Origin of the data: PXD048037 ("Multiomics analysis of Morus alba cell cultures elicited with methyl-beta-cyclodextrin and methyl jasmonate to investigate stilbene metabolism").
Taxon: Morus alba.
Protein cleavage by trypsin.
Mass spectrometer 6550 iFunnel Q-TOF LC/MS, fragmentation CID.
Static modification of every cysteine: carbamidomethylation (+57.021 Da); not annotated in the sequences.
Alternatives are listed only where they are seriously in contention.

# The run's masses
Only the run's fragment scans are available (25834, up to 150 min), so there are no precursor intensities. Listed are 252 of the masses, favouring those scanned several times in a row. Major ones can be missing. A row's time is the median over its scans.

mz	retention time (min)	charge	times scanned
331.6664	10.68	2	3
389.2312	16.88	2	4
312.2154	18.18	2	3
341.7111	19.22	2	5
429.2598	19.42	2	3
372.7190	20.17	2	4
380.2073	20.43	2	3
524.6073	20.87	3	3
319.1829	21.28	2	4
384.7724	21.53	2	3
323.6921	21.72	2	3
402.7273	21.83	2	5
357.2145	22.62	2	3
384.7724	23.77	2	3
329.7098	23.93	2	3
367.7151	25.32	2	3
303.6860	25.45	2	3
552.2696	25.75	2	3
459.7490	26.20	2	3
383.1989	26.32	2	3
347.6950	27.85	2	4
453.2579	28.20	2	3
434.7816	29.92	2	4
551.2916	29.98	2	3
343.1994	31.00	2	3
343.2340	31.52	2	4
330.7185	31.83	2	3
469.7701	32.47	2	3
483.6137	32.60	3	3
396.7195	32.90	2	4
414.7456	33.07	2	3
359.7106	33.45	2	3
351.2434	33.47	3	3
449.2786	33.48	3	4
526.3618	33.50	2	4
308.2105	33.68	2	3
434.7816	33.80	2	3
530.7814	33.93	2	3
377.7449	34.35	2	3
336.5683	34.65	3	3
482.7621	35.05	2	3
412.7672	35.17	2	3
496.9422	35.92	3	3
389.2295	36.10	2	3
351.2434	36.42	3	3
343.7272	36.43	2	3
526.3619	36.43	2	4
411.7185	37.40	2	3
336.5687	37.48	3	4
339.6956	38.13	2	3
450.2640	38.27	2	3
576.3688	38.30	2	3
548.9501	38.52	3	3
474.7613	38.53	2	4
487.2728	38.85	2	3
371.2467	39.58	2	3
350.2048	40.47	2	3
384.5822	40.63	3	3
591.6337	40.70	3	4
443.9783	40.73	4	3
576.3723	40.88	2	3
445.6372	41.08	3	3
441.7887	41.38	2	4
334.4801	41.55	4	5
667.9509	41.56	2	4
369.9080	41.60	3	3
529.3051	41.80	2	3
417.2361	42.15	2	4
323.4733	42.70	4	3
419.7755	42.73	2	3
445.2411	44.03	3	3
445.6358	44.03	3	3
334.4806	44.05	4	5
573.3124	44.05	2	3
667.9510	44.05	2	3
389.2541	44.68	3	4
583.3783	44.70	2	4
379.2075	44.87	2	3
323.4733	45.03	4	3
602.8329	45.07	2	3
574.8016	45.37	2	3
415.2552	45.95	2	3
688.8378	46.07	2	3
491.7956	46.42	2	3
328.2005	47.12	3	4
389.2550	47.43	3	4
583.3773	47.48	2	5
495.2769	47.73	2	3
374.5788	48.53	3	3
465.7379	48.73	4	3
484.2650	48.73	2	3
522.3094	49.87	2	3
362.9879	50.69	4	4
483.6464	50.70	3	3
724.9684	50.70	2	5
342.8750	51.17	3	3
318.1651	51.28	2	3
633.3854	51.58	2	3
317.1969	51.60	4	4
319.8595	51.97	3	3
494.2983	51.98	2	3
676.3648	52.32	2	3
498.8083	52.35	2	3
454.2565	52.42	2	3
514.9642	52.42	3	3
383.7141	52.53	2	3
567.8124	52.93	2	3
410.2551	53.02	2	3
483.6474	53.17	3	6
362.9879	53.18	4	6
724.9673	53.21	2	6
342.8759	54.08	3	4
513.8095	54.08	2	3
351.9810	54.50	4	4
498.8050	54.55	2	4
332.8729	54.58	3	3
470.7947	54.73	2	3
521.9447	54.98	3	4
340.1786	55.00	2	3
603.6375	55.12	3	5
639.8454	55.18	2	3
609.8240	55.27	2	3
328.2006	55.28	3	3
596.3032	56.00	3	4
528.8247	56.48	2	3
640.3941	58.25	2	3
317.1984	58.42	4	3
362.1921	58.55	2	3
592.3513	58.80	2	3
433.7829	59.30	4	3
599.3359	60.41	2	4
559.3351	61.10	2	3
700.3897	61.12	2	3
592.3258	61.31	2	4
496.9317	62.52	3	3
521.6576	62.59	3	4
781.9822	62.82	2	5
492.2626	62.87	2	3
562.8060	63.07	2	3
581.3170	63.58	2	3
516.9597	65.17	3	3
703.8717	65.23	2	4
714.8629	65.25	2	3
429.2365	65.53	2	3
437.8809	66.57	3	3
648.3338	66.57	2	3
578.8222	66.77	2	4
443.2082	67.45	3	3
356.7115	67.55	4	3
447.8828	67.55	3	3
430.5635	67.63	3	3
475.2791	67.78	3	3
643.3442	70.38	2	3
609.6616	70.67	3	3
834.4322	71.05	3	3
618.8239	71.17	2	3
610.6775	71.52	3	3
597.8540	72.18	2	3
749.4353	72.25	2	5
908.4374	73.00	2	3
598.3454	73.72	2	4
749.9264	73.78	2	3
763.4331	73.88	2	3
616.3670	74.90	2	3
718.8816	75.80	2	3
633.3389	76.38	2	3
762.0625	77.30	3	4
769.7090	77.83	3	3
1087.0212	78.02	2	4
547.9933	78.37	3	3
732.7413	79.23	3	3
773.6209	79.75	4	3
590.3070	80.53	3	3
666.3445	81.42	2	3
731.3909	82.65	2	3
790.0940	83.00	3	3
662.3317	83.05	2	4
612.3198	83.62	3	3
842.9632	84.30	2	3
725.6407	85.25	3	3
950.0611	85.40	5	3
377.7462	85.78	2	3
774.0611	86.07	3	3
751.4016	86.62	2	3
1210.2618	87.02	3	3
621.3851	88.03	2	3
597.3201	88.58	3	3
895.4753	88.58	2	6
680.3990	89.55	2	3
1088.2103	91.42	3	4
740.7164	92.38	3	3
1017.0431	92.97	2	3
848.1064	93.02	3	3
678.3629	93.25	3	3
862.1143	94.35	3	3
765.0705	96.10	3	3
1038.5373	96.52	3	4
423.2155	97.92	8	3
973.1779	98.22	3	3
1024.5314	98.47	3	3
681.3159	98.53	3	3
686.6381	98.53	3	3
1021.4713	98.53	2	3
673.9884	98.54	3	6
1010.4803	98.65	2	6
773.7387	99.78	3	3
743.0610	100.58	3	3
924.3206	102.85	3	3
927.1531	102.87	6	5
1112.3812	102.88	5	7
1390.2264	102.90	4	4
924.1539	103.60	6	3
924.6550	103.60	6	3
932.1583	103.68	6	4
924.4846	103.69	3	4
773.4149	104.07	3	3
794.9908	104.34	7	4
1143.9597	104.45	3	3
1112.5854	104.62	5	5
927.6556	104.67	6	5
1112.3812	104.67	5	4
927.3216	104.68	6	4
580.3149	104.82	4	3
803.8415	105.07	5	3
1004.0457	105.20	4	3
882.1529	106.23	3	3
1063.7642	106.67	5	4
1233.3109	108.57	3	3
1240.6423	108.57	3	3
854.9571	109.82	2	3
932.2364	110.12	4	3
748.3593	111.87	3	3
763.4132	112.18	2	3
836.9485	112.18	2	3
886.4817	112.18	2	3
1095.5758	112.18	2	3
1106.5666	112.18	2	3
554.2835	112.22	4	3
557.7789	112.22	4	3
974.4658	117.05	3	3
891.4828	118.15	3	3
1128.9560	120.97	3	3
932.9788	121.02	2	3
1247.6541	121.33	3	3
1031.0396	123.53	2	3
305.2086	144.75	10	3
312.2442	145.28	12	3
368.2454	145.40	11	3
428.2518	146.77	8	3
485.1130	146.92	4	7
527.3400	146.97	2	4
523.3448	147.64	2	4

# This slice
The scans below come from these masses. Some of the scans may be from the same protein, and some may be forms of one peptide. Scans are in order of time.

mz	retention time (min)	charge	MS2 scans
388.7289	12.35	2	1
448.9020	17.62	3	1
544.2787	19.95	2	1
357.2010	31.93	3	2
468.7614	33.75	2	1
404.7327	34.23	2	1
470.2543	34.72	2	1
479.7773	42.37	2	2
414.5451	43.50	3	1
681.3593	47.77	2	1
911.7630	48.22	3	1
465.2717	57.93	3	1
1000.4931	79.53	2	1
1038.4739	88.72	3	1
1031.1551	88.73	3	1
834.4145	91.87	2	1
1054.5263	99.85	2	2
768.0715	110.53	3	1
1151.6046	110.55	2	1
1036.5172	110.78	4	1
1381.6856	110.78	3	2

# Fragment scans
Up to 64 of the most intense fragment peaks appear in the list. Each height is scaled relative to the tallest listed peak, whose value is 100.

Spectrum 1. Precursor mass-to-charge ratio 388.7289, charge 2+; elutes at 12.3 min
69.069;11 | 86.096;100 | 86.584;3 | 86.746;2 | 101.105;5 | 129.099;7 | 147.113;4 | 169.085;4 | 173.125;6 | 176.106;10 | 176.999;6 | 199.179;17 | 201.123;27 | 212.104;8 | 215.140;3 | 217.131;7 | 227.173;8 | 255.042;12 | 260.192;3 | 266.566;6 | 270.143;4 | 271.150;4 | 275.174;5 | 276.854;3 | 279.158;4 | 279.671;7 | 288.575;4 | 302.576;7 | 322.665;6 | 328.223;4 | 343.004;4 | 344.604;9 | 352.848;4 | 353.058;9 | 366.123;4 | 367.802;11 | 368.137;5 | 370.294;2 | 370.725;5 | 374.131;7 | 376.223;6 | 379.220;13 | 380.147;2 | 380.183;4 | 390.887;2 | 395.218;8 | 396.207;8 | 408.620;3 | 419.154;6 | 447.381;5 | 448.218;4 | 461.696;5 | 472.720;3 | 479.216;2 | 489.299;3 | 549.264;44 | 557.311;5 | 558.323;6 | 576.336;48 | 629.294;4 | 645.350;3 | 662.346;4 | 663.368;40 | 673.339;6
Top candidate: ISSLTQK
Assignment confidence: 99%
Peaks accounted for: 147.11 = y1, 275.17 = y2, 376.22 = y3, 489.30 = y4, 576.34 = y5, 663.37 = y6, 201.12 = b2, 558.32 = y5-H2O, 279.67 = y5-H2O++, 645.35 = y6-H2O, 270.14 = b3-H2O, 215.14 = int LT, 86.10 = imm. L/I

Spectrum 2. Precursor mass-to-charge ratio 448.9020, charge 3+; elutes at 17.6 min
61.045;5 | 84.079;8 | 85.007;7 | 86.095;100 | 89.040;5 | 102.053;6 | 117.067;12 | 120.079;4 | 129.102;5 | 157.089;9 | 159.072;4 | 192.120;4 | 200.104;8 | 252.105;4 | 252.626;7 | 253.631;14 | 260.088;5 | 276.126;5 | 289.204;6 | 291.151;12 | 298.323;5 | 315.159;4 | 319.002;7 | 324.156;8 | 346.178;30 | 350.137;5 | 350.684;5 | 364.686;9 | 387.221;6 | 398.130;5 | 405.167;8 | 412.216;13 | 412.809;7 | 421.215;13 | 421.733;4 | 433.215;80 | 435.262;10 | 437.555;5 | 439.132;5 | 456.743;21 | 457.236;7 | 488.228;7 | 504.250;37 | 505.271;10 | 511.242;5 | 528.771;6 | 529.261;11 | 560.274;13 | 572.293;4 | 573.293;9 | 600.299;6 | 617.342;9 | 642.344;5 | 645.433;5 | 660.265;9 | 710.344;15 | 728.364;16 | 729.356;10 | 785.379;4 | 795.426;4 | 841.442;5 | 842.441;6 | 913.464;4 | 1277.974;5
Top candidate: EKGVDAQIASGGGR
Assignment confidence: 99%
Peaks accounted for: 346.18 = y4, 433.22 = y5, 504.25 = y6, 252.63 = y6++, 617.34 = y7, 529.26 = b5, 600.30 = b6, 728.36 = b7, 364.69 = b7++, 841.44 = b8, 456.74 = b9++, 528.77 = b11++, 913.46 = y10-H2O, 457.24 = y10-H2O++, 511.24 = b5-H2O, 710.34 = b7-H2O, 412.22 = b8-H2O++, 200.10 = int AQ, 86.10 = imm. L/I

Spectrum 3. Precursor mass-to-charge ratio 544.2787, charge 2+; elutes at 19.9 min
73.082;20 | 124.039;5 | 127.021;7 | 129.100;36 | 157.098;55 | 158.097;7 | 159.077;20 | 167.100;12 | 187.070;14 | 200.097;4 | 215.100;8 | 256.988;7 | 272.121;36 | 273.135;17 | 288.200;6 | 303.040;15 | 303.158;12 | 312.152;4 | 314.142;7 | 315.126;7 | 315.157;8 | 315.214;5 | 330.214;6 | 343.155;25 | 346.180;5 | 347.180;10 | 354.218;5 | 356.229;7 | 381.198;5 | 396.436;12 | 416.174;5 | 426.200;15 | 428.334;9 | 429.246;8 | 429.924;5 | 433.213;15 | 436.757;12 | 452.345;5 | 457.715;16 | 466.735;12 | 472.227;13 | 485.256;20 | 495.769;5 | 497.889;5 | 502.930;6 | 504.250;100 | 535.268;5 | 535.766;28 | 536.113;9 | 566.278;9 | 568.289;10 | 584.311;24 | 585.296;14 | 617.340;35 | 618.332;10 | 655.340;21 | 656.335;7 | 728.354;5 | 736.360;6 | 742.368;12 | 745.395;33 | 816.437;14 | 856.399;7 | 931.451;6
Against scan 2, the neutral mass is about 257.14 Da lighter. Shared peaks include that scan's y4, y5, y6 and y7. Moved by the same mass: scan 2's b5 to 272.12 (b3 here), b6 to 343.16 (b4 here), b8 to 584.31 (b6 here).
Top candidate: GVDAQIASGGGR
Assignment confidence: 99%
Peaks accounted for: 346.18 = y4, 433.21 = y5, 504.25 = y6, 617.34 = y7, 745.40 = y8, 816.44 = y9, 931.45 = y10, 157.10 = b2, 272.12 = b3, 343.16 = b4, 584.31 = b6, 655.34 = b7, 742.37 = b8, 856.40 = b10, 728.35 = y8-NH3, 457.72 = y10-NH3++, 535.27 = precursor-H2O++, 535.77 = precursor-NH3++, 159.08 = int AS, 187.07 = int DA, 215.10 = int VD

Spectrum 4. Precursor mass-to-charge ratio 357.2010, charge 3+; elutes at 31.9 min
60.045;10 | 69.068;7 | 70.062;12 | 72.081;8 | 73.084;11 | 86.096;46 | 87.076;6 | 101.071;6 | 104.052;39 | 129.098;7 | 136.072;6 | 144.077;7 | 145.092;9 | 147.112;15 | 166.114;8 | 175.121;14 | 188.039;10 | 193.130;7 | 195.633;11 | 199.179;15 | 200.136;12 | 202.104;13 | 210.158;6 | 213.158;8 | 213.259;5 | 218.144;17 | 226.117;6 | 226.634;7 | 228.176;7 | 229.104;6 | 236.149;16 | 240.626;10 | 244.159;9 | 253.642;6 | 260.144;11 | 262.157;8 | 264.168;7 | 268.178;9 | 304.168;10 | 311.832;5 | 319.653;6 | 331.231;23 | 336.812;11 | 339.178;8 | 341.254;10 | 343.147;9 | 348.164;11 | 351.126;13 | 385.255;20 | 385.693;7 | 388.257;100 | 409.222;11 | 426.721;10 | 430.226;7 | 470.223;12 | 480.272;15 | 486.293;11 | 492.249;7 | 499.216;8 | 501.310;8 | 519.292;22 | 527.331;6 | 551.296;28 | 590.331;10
Top candidate: SAHLAAMGIAK
Assignment confidence: 99%
Peaks accounted for: 147.11 = y1, 331.23 = y3, 388.26 = y4, 519.29 = y5, 590.33 = y6, 409.22 = b4, 551.30 = b6, 426.72 = b9++, 60.05 = a1, 86.10 = imm. L/I, 104.05 = imm. M

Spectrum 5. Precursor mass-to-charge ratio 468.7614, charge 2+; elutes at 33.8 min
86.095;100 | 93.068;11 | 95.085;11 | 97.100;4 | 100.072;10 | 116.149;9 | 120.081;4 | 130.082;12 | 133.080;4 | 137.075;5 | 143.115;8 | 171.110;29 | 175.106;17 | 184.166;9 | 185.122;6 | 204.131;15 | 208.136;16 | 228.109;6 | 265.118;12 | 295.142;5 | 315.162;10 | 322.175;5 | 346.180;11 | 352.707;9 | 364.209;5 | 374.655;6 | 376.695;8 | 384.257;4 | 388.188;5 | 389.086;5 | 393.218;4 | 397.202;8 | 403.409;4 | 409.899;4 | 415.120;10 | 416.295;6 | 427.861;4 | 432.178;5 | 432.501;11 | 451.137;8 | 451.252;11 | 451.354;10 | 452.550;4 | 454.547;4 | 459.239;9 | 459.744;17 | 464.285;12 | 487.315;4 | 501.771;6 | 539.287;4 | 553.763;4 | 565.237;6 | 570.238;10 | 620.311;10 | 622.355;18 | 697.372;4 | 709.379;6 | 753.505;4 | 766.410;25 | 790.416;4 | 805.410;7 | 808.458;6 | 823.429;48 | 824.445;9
Top candidate: LGGSSAFIGK
Assignment confidence: 95%
Runners-up: LGGSSAFLGK (prob. 5%)
I/L variants: identical fragment masses.
Fragments explained for the leading candidate: 204.13 = y2, 464.29 = y4, 622.36 = y6, 709.38 = y7, 766.41 = y8, 823.43 = y9, 171.11 = b2, 315.16 = b4, 620.31 = b7, 790.42 = b9, 805.41 = y9-H2O, 86.10 = imm. L/I, 120.08 = imm. F

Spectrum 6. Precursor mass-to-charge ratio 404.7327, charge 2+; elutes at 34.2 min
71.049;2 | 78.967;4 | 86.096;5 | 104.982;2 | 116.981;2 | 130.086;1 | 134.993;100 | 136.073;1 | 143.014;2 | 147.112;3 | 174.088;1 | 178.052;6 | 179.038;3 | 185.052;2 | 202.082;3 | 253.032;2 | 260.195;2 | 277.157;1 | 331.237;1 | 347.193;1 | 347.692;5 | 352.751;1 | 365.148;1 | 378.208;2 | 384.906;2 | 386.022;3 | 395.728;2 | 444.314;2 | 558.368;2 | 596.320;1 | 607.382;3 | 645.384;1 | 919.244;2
Top candidate: SNYLAIK
Assignment confidence: 98%
Peaks accounted for: 147.11 = y1, 260.20 = y2, 331.24 = y3, 444.31 = y4, 607.38 = y5, 202.08 = b2, 365.15 = b3, 130.09 = y1-NH3, 185.05 = b2-NH3, 174.09 = a2, 395.73 = precursor-H2O++, 86.10 = imm. L/I, 136.07 = imm. Y

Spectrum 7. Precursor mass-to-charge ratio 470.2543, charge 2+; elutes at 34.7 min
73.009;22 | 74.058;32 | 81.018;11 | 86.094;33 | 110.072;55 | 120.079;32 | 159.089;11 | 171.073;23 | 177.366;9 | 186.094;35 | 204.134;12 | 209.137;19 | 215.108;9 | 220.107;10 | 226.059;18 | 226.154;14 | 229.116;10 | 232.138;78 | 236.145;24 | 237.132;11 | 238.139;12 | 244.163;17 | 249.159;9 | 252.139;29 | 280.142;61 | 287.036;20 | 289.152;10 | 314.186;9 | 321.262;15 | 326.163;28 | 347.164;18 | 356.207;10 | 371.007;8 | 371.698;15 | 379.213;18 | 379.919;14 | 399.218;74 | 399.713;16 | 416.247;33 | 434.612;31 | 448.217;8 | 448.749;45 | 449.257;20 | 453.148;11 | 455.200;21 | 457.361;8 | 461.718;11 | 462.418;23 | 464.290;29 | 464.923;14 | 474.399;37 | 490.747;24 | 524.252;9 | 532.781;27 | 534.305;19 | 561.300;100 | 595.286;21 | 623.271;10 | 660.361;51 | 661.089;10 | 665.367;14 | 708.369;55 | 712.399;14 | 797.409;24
Top candidate: [Carbamyl]-VHVLTDGR
Assignment confidence: 85%
Peaks accounted for: 232.14 = y2, 347.16 = y3, 448.22 = y4, 561.30 = y5, 660.36 = y6, 399.22 = y7++, 280.14 = b2, 379.21 = b3, 708.37 = b6, 86.09 = imm. L/I, 110.07 = imm. H

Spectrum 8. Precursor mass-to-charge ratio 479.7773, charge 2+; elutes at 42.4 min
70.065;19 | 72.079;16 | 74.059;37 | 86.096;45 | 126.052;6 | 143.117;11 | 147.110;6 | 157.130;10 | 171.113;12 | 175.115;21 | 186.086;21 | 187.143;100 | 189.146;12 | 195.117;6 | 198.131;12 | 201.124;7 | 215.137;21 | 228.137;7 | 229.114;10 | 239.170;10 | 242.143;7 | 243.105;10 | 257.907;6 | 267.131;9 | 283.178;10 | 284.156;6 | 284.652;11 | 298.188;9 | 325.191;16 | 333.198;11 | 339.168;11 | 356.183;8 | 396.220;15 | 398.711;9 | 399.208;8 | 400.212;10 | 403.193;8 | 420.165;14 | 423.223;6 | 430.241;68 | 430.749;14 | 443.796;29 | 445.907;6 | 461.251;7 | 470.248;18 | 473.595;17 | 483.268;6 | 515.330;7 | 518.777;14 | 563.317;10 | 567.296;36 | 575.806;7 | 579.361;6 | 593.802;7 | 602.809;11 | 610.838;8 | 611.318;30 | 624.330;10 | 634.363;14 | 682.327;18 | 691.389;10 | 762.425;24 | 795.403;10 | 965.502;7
Top candidate: VPAGALQFR
Assignment confidence: 99%
Peaks accounted for: 634.36 = y5, 691.39 = y6, 762.43 = y7, 430.24 = y8++, 325.19 = b4, 396.22 = b5, 70.07 = imm. P, 72.08 = imm. V, 86.10 = imm. L/I

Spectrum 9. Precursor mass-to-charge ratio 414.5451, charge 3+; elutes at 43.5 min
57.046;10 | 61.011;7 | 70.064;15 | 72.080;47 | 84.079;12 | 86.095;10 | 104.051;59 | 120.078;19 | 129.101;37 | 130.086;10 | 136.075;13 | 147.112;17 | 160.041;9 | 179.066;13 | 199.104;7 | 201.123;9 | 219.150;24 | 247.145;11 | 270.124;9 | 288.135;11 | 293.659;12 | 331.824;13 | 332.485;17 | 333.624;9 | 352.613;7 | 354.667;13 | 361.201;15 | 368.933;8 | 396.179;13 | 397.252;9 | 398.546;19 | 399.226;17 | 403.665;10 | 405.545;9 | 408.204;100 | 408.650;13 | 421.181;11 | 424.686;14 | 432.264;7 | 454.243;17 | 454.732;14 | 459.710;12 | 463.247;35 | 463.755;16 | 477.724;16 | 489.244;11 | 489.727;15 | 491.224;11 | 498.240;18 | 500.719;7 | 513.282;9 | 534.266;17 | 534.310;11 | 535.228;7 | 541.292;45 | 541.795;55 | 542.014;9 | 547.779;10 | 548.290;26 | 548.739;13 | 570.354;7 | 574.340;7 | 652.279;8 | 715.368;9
Top candidate: no peptide assigned

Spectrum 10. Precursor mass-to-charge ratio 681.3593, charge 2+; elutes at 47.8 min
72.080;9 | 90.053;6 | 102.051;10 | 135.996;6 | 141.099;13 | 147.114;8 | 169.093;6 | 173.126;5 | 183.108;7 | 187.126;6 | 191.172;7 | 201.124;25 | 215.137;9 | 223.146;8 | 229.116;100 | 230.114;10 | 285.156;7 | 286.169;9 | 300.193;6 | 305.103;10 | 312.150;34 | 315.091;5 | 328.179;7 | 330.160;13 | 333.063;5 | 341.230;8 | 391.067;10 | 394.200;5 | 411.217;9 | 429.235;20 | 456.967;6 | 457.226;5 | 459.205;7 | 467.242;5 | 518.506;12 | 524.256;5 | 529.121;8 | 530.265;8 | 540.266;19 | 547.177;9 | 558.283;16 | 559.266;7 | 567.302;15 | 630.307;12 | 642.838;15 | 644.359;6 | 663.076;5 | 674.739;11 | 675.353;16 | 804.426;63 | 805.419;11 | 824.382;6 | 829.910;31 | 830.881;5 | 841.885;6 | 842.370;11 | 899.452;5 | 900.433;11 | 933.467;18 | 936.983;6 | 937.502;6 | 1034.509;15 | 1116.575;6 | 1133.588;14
Top candidate: VEVTEPANFEVK
Assignment confidence: 90%
Peaks accounted for: 147.11 = y1, 804.43 = y7, 933.47 = y8, 467.24 = y8++, 1034.51 = y9, 1133.59 = y10, 567.30 = y10++, 229.12 = b2, 429.24 = b4, 558.28 = b5, 394.20 = y7-NH3++, 1116.58 = y10-NH3, 411.22 = b4-H2O, 540.27 = b5-H2O, 201.12 = a2, 300.19 = a3, 72.08 = imm. V

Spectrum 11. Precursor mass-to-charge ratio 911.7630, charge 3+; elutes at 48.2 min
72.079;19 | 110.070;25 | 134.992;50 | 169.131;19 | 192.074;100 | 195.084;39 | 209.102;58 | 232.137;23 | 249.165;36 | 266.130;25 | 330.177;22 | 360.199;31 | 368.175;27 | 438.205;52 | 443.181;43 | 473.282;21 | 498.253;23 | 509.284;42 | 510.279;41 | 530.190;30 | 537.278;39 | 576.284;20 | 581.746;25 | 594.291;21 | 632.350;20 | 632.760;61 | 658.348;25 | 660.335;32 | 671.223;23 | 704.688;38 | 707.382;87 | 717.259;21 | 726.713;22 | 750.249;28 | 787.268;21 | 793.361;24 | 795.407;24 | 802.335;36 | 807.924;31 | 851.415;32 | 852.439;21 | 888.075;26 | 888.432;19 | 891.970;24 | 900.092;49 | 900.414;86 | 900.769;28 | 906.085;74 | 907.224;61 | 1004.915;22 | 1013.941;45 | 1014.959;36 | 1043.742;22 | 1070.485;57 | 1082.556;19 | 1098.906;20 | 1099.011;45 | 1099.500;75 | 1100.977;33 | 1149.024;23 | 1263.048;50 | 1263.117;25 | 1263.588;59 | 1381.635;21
Top candidate: AHGTAVGLPTEDDMGNSEVGHNALGAGR
Assignment confidence: 90%
Peaks accounted for: 232.14 = y2, 360.20 = y4, 473.28 = y5, 795.41 = y8, 852.44 = y9, 1013.94 = y20++, 1070.49 = y21++, 1099.01 = y22++, 888.08 = y27+++, 209.10 = b2, 438.21 = b5, 537.28 = b6, 594.29 = b7, 707.38 = b8, 576.28 = b7-H2O, 509.28 = a6, 906.09 = precursor-NH3+++, 72.08 = imm. V, 110.07 = imm. H

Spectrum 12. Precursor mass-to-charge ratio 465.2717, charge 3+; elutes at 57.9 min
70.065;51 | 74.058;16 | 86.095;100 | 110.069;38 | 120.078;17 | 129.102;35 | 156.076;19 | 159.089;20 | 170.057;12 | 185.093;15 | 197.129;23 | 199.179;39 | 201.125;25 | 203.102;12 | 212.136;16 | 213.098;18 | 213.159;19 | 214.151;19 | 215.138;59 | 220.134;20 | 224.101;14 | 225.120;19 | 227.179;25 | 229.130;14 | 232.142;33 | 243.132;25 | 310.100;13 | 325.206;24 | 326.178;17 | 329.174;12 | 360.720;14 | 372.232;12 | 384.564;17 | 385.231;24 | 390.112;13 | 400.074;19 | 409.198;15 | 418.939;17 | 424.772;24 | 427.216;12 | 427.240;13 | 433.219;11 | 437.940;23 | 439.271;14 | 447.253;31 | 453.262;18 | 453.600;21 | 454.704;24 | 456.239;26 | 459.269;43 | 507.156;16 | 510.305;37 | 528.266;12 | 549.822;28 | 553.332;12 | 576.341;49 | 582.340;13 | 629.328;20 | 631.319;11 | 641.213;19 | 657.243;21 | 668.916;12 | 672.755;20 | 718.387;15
Top candidate: EITTTKPLALLGH
Assignment confidence: 99%
Peaks accounted for: 156.08 = y1, 213.10 = y2, 326.18 = y3, 439.27 = y4, 220.13 = y4++, 510.31 = y5, 360.72 = y7++, 424.77 = y8++, 576.34 = y11++, 384.56 = y11+++, 243.13 = b2, 225.12 = b2-H2O, 427.22 = b4-H2O, 528.27 = b5-H2O, 329.17 = b6-NH3++, 215.14 = a2, 459.27 = precursor-H2O+++, 185.09 = int TT-H2O, 203.10 = int TT, 70.07 = imm. P, 74.06 = imm. T, 86.10 = imm. L/I, 110.07 = imm. H

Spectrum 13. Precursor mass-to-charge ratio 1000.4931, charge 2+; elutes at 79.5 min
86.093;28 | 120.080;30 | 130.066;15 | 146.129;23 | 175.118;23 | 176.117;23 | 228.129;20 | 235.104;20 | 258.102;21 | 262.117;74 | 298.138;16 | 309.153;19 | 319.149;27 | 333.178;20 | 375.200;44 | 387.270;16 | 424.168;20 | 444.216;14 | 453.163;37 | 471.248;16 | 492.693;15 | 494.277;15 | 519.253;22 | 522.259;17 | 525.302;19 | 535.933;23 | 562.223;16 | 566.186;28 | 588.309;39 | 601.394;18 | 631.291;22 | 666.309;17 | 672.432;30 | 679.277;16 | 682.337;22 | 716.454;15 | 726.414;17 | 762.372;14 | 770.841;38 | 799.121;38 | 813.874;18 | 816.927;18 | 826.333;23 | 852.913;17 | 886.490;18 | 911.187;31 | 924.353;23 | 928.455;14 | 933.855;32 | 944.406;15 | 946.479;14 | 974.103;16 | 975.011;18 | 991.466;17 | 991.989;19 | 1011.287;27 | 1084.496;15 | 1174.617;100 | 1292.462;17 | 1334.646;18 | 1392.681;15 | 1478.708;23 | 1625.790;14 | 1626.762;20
Top candidate: FNIFSGCPSGCTATIVLR
Assignment confidence: 99%
Peaks accounted for: 175.12 = y1, 387.27 = y3, 601.39 = y5, 672.43 = y6, 1174.62 = y11, 1334.65 = y12, 1478.71 = y14, 262.12 = b2, 375.20 = b3, 522.26 = b4, 494.28 = a4, 991.47 = precursor-H2O++, 86.09 = imm. L/I, 120.08 = imm. F

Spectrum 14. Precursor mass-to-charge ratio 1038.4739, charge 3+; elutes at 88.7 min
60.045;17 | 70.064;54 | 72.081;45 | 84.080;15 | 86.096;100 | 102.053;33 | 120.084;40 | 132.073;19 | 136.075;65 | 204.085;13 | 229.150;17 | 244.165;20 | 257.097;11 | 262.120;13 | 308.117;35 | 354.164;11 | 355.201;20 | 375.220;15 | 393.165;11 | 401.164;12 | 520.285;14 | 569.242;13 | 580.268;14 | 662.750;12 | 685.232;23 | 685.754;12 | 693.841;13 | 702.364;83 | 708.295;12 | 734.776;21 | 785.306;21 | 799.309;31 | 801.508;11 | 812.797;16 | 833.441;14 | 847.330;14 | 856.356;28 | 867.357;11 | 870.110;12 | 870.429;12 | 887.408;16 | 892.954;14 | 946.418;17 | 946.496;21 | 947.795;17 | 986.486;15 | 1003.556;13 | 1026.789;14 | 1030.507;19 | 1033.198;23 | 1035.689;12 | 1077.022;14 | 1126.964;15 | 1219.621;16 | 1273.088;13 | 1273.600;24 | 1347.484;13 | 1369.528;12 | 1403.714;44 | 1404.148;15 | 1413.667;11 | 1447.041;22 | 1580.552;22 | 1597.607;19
Top candidate: SGYFNPEMEEYVEIPSDTGITFNVQPK, carrying a sodium ion in place of a proton (+21.982 Da) at an undetermined site
Assignment confidence: 40%
Peaks accounted for: 244.17 = y2, 833.44 = y7, 1003.56 = y9, 1219.62 = y11, 1403.71 = y13, 702.36 = y13++, 1273.09 = y22++, 569.24 = b5, 1597.61 = b13, 355.20 = y3-NH3, 693.84 = y13-NH3++, 799.31 = b7-H2O, 60.05 = a1, 262.12 = int FN, 401.16 = int PSDT, 70.06 = imm. P, 72.08 = imm. V, 84.08 = imm. K-NH3, 86.10 = imm. L/I, 102.05 = imm. E, 136.08 = imm. Y, 1273.60 = y22++ 13C

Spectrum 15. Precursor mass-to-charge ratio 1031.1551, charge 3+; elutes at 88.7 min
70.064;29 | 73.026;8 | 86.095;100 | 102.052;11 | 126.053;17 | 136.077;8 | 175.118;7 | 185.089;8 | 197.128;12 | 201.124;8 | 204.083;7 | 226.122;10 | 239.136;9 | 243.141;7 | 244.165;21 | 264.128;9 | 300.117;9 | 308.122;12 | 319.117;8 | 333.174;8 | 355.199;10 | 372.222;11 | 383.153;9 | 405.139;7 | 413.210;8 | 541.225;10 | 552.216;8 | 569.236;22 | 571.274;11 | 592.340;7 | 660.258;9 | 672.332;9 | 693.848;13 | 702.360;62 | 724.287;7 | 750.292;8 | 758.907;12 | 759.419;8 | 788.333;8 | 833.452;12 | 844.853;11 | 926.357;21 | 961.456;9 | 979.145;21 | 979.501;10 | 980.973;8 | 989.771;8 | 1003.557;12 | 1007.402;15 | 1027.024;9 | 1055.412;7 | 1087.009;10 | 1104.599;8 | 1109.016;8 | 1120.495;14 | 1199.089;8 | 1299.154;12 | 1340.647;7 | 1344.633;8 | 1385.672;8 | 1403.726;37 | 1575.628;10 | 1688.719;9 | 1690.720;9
Top candidate: SGYFNPEMEEYVEIPSDTGITFNVQPK
Assignment confidence: 90%
Peaks accounted for: 244.17 = y2, 372.22 = y3, 833.45 = y7, 1003.56 = y9, 1104.60 = y10, 1403.73 = y13, 702.36 = y13++, 758.91 = y14++, 308.12 = b3, 569.24 = b5, 926.36 = b8, 1055.41 = b9, 1575.63 = b13, 1688.72 = b14, 355.20 = y3-NH3, 693.85 = y13-NH3++, 552.22 = b5-NH3, 300.12 = int PSD, 571.27 = int PSDTGI, 70.06 = imm. P, 86.10 = imm. L/I, 136.08 = imm. Y

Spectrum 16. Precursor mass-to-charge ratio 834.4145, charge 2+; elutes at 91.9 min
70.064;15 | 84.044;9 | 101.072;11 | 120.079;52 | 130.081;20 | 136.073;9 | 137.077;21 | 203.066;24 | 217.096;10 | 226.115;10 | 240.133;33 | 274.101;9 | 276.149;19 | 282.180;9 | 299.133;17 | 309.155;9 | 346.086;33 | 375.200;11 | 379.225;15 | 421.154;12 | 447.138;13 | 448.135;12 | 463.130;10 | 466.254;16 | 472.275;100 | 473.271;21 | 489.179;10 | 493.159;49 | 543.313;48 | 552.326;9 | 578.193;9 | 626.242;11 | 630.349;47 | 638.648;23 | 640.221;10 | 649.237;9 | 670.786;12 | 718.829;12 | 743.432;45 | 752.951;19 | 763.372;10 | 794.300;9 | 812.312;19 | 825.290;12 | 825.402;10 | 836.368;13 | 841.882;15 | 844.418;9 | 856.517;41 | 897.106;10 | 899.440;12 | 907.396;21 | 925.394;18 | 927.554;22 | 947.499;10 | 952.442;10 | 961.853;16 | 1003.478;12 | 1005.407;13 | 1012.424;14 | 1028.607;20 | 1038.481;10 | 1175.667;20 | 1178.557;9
Top candidate: DDDFFTALISAPVEK
Assignment confidence: 99%
Peaks accounted for: 472.28 = y4, 543.31 = y5, 630.35 = y6, 743.43 = y7, 856.52 = y8, 927.55 = y9, 1028.61 = y10, 1175.67 = y11, 346.09 = b3, 493.16 = b4, 640.22 = b5, 812.31 = b7, 925.39 = b8, 1038.48 = b9, 794.30 = b7-H2O, 907.40 = b8-H2O, 1178.56 = b11-H2O, 203.07 = a2, 825.40 = precursor-H2O++, 70.06 = imm. P, 84.04 = imm. E-H2O, 120.08 = imm. F

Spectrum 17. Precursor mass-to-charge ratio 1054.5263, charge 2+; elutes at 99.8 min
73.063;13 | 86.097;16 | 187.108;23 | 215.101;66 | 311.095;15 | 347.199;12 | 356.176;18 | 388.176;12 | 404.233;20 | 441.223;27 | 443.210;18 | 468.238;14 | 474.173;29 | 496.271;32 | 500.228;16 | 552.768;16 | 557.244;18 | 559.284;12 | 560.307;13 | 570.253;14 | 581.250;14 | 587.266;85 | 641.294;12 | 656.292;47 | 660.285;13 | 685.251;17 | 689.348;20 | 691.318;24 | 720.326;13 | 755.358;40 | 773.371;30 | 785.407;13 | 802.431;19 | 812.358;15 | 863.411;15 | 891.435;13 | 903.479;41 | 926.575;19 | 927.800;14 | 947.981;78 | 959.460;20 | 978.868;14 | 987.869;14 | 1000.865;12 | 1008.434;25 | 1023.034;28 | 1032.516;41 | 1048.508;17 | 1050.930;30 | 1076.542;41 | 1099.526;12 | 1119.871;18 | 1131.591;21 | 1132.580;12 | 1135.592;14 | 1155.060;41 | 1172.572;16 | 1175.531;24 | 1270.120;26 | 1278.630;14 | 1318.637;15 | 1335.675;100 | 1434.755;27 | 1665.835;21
Top candidate: DVLDGSSVGFVETLENDLAK
Assignment confidence: 99%
Peaks accounted for: 560.31 = y5, 689.35 = y6, 802.43 = y7, 903.48 = y8, 1032.52 = y9, 1131.59 = y10, 1335.68 = y12, 1434.76 = y13, 1665.84 = y16, 215.10 = b2, 443.21 = b4, 500.23 = b5, 587.27 = b6, 773.37 = b8, 1076.54 = b11, 785.41 = y7-NH3, 1318.64 = y12-NH3, 656.29 = b7-H2O, 755.36 = b8-H2O, 959.46 = b10-H2O, 187.11 = a2, 86.10 = imm. L/I

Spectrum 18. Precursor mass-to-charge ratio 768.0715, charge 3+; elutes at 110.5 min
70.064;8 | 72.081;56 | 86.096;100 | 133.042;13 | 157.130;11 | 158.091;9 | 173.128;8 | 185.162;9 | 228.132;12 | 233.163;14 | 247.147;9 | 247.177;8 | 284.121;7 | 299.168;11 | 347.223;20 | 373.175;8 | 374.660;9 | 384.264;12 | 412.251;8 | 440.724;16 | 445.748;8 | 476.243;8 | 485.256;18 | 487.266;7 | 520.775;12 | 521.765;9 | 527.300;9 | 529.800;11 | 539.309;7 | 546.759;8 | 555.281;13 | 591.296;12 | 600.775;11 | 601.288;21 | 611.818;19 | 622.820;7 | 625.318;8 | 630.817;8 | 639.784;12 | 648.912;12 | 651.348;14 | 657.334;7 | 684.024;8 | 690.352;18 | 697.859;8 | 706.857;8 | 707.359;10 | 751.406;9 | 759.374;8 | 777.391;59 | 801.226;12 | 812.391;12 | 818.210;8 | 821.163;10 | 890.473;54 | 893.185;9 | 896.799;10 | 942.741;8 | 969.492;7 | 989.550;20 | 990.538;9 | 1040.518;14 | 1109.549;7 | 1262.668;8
Top candidate: INAINAATEAACLVLSVDETVK
Assignment confidence: 90%
Peaks accounted for: 347.22 = y3, 591.30 = y5, 690.35 = y6, 777.39 = y7, 890.47 = y8, 445.75 = y8++, 989.55 = y9, 1262.67 = y11, 228.13 = b2, 299.17 = b3, 412.25 = b4, 969.49 = b10, 1040.52 = b11, 759.37 = y7-H2O, 622.82 = y11-H2O++, 651.35 = b7-NH3, 751.41 = b8-H2O, 72.08 = imm. V, 86.10 = imm. L/I, 133.04 = imm. C(cam)

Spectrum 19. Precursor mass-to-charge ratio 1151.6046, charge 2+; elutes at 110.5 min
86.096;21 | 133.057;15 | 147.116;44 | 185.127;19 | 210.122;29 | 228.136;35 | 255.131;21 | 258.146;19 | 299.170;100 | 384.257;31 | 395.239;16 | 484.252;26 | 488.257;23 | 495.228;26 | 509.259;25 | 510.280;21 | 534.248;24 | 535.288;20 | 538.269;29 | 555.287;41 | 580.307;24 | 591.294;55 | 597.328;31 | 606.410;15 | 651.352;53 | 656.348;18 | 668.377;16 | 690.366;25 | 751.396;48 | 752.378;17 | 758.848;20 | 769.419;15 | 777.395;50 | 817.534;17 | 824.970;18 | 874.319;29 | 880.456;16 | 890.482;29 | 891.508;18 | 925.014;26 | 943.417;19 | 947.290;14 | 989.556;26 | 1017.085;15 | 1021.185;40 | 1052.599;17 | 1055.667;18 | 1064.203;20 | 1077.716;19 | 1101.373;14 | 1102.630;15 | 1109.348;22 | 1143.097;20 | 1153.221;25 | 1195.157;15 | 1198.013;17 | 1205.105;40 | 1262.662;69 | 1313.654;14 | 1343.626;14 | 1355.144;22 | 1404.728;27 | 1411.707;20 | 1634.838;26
The same neutral mass as scan 18, in a different charge state and at about the same time. The peaks in common include that scan's b2, b3, y5, y6, y7, y8, y9 and y11.
Top candidate: INAINAATEAACLVLSVDETVK
Assignment confidence: 99%
Peaks accounted for: 591.29 = y5, 690.37 = y6, 777.40 = y7, 890.48 = y8, 989.56 = y9, 1102.63 = y10, 1262.66 = y11, 1404.73 = y13, 1634.84 = y15, 228.14 = b2, 299.17 = b3, 597.33 = b6, 668.38 = b7, 769.42 = b8, 1313.65 = b13, 210.12 = b2-H2O, 580.31 = b6-NH3, 651.35 = b7-NH3, 751.40 = b8-H2O, 880.46 = b9-H2O, 1143.10 = precursor-NH3++, 185.13 = int AI, 86.10 = imm. L/I

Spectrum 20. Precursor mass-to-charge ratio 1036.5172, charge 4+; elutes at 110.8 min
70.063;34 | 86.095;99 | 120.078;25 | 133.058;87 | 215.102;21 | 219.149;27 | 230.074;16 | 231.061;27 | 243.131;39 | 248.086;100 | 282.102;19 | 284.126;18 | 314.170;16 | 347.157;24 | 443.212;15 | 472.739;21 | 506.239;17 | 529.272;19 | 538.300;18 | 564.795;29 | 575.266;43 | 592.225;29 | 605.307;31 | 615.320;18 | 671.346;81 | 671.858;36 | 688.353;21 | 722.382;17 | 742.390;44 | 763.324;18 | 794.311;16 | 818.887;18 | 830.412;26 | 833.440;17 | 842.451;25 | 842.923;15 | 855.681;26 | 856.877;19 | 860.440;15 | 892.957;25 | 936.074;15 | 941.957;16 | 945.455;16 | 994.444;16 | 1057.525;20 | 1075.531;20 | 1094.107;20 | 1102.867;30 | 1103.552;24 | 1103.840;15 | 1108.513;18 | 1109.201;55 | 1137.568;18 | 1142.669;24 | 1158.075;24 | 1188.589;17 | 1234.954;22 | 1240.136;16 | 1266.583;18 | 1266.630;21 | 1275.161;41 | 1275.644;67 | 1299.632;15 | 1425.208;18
Top candidate: FRSDVPQGGLANVAATVMN[Deamidated]LHGLEAPSNYETTLIEVVDN
Assignment confidence: 60%
Runners-up: FRSDVPQGGLANVAATVMNLHGLEAPSN[Deamidated]YETTLIEVVDN (prob. 10%); FRSDVPQGGLANVAATVMNLHGLEAPSNYETTLIEVVDN selected as M+1 (prob. 10%)
Fragments explained for the leading candidate: 248.09 = y2, 347.16 = y3, 575.27 = y5, 688.35 = y6, 506.24 = b4, 605.31 = b5, 830.41 = b7, 472.74 = b9++, 1057.53 = b10, 529.27 = b10++, 564.80 = b11++, 671.35 = b13++, 742.39 = b15++, 842.45 = b17++, 1240.14 = b24++, 1275.64 = b25++, 230.07 = y2-H2O, 231.06 = y2-NH3, 833.44 = b17-H2O++, 1266.63 = b25-H2O++, 215.10 = int DV, 314.17 = int LEA, 443.21 = int EVVD, 70.06 = imm. P, 86.10 = imm. L/I, 120.08 = imm. F

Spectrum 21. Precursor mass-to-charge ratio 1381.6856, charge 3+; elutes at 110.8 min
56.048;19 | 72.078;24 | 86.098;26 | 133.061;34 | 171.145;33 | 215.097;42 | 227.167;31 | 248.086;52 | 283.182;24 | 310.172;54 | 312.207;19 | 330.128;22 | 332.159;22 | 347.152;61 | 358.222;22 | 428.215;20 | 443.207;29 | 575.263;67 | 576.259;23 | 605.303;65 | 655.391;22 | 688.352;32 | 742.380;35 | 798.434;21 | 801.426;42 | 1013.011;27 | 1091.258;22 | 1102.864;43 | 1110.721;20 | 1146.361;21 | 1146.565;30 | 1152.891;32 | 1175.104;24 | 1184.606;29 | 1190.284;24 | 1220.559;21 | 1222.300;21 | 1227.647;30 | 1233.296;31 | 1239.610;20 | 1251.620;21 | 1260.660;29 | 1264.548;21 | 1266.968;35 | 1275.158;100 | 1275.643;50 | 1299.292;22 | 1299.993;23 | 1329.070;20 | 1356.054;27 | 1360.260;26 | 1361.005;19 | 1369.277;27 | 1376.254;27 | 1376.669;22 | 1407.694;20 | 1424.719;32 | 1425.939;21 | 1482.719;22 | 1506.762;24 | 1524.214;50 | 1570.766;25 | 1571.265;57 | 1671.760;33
Top candidate: FRSDVPQGGLANVAATVMNLHGLEAPSN[Deamidated]YETTLIEVVDN
Assignment confidence: 70%
Runners-up: FRSDVPQGGLANVAATVMNLHGLEAPSNYETTLIEVVDN selected as M+1 (prob. 5%); FRSDVPQGGLANVAATVMN[Deamidated]LHGLEAPSNYETTLIEVVDN (prob. 5%)
Fragments explained for the leading candidate: 133.06 = y1, 248.09 = y2, 347.15 = y3, 575.26 = y5, 688.35 = y6, 801.43 = y7, 605.30 = b5, 742.38 = b15++, 1175.10 = b23++, 1239.61 = b24++, 1275.16 = b25++, 1424.72 = b28++, 1570.77 = b30++, 330.13 = y3-NH3, 428.22 = y4-H2O, 1013.01 = b20-NH3++, 72.08 = imm. V, 86.10 = imm. L/I, 1571.27 = b30++ 13C

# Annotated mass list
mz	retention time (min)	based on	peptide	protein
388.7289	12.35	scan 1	ISSLTQK	Glucosidase 2 subunit beta (W9RVQ3)
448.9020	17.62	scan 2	EKGVDAQIASGGGR	2,3-bisphosphoglycerate-independent phosphoglycerate mutase (W9SCE4)
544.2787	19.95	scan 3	GVDAQIASGGGR	2,3-bisphosphoglycerate-independent phosphoglycerate mutase (W9SCE4)
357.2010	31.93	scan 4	SAHLAAMGIAK	fructokinase (W9SXQ4)
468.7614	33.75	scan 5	LGGSSAFIGK	fructokinase (W9SXQ4)
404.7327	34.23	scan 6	SNYLAIK	Expansin-like A1 (W9RTP1)
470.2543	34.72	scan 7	[Carbamyl]-VHVLTDGR	2,3-bisphosphoglycerate-independent phosphoglycerate mutase (W9SCE4)
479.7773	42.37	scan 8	VPAGALQFR	Expansin-like A1 (W9RTP1)
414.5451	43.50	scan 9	unassigned	-
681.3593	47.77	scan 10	VEVTEPANFEVK	Single-stranded DNA binding protein Ssb-like OB fold domain-containing protein (W9RPM9)
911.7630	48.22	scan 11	AHGTAVGLPTEDDMGNSEVGHNALGAGR	2,3-bisphosphoglycerate-independent phosphoglycerate mutase (W9SCE4)
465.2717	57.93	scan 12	EITTTKPLALLGH	CHI3
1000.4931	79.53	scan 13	FNIFSGCPSGCTATIVLR	T-complex protein 1 subunit eta (W9S7B2)
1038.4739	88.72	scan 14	SGYFNPEMEEYVEIPSDTGITFNVQPK + a sodium ion in place of a proton (+21.982 Da) (site open) (only a guess)	2,3-bisphosphoglycerate-independent phosphoglycerate mutase (W9SCE4), if the peptide is right
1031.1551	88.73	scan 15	SGYFNPEMEEYVEIPSDTGITFNVQPK	2,3-bisphosphoglycerate-independent phosphoglycerate mutase (W9SCE4)
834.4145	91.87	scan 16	DDDFFTALISAPVEK	CHI3
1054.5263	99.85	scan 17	DVLDGSSVGFVETLENDLAK	2,3-bisphosphoglycerate-independent phosphoglycerate mutase (W9SCE4)
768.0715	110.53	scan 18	INAINAATEAACLVLSVDETVK	T-complex protein 1 subunit eta (W9S7B2)
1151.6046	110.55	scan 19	INAINAATEAACLVLSVDETVK	T-complex protein 1 subunit eta (W9S7B2)
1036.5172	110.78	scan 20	FRSDVPQGGLANVAATVMN[Deamidated]LHGLEAPSNYETTLIEVVDN (uncertain)	2,3-bisphosphoglycerate-independent phosphoglycerate mutase (W9SCE4), if the peptide is right
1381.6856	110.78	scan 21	FRSDVPQGGLANVAATVMNLHGLEAPSN[Deamidated]YETTLIEVVDN (uncertain)	2,3-bisphosphoglycerate-independent phosphoglycerate mutase (W9SCE4), if the peptide is right

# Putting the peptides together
- Scans 2, 3, 7, 11, 15 and 17: 6 peptides of 2,3-bisphosphoglycerate-independent phosphoglycerate mutase (L484_022764, W9SCE4, Morus notabilis). These scans cover residues 65-92, 163-190, 193-206 and 374-400 of its 559 residues. Scans 14, 20 and 21 may belong here too.
- Scans 4 and 5: 2 peptides of fructokinase (L484_002798, W9SXQ4, Morus notabilis). These scans cover residues 63-72 and 161-171 of its 339 residues.
- Scans 6 and 8: 2 peptides of Expansin-like A1 (L484_014354, W9RTP1, Morus notabilis). These scans cover residues 157-163 and 202-210 of its 261 residues.
- Scans 12 and 16: 2 peptides of Chalcone-flavonone isomerase family protein (CHI3, A0A0M4KLL4, Morus alba). These scans cover residues 16-28 and 71-85 of its 208 residues.
- Scans 13, 18 and 19: 2 peptides of T-complex protein 1 subunit eta (L484_018697, W9S7B2, Morus notabilis). These scans cover residues 435-452 and 580-601 of its 636 residues.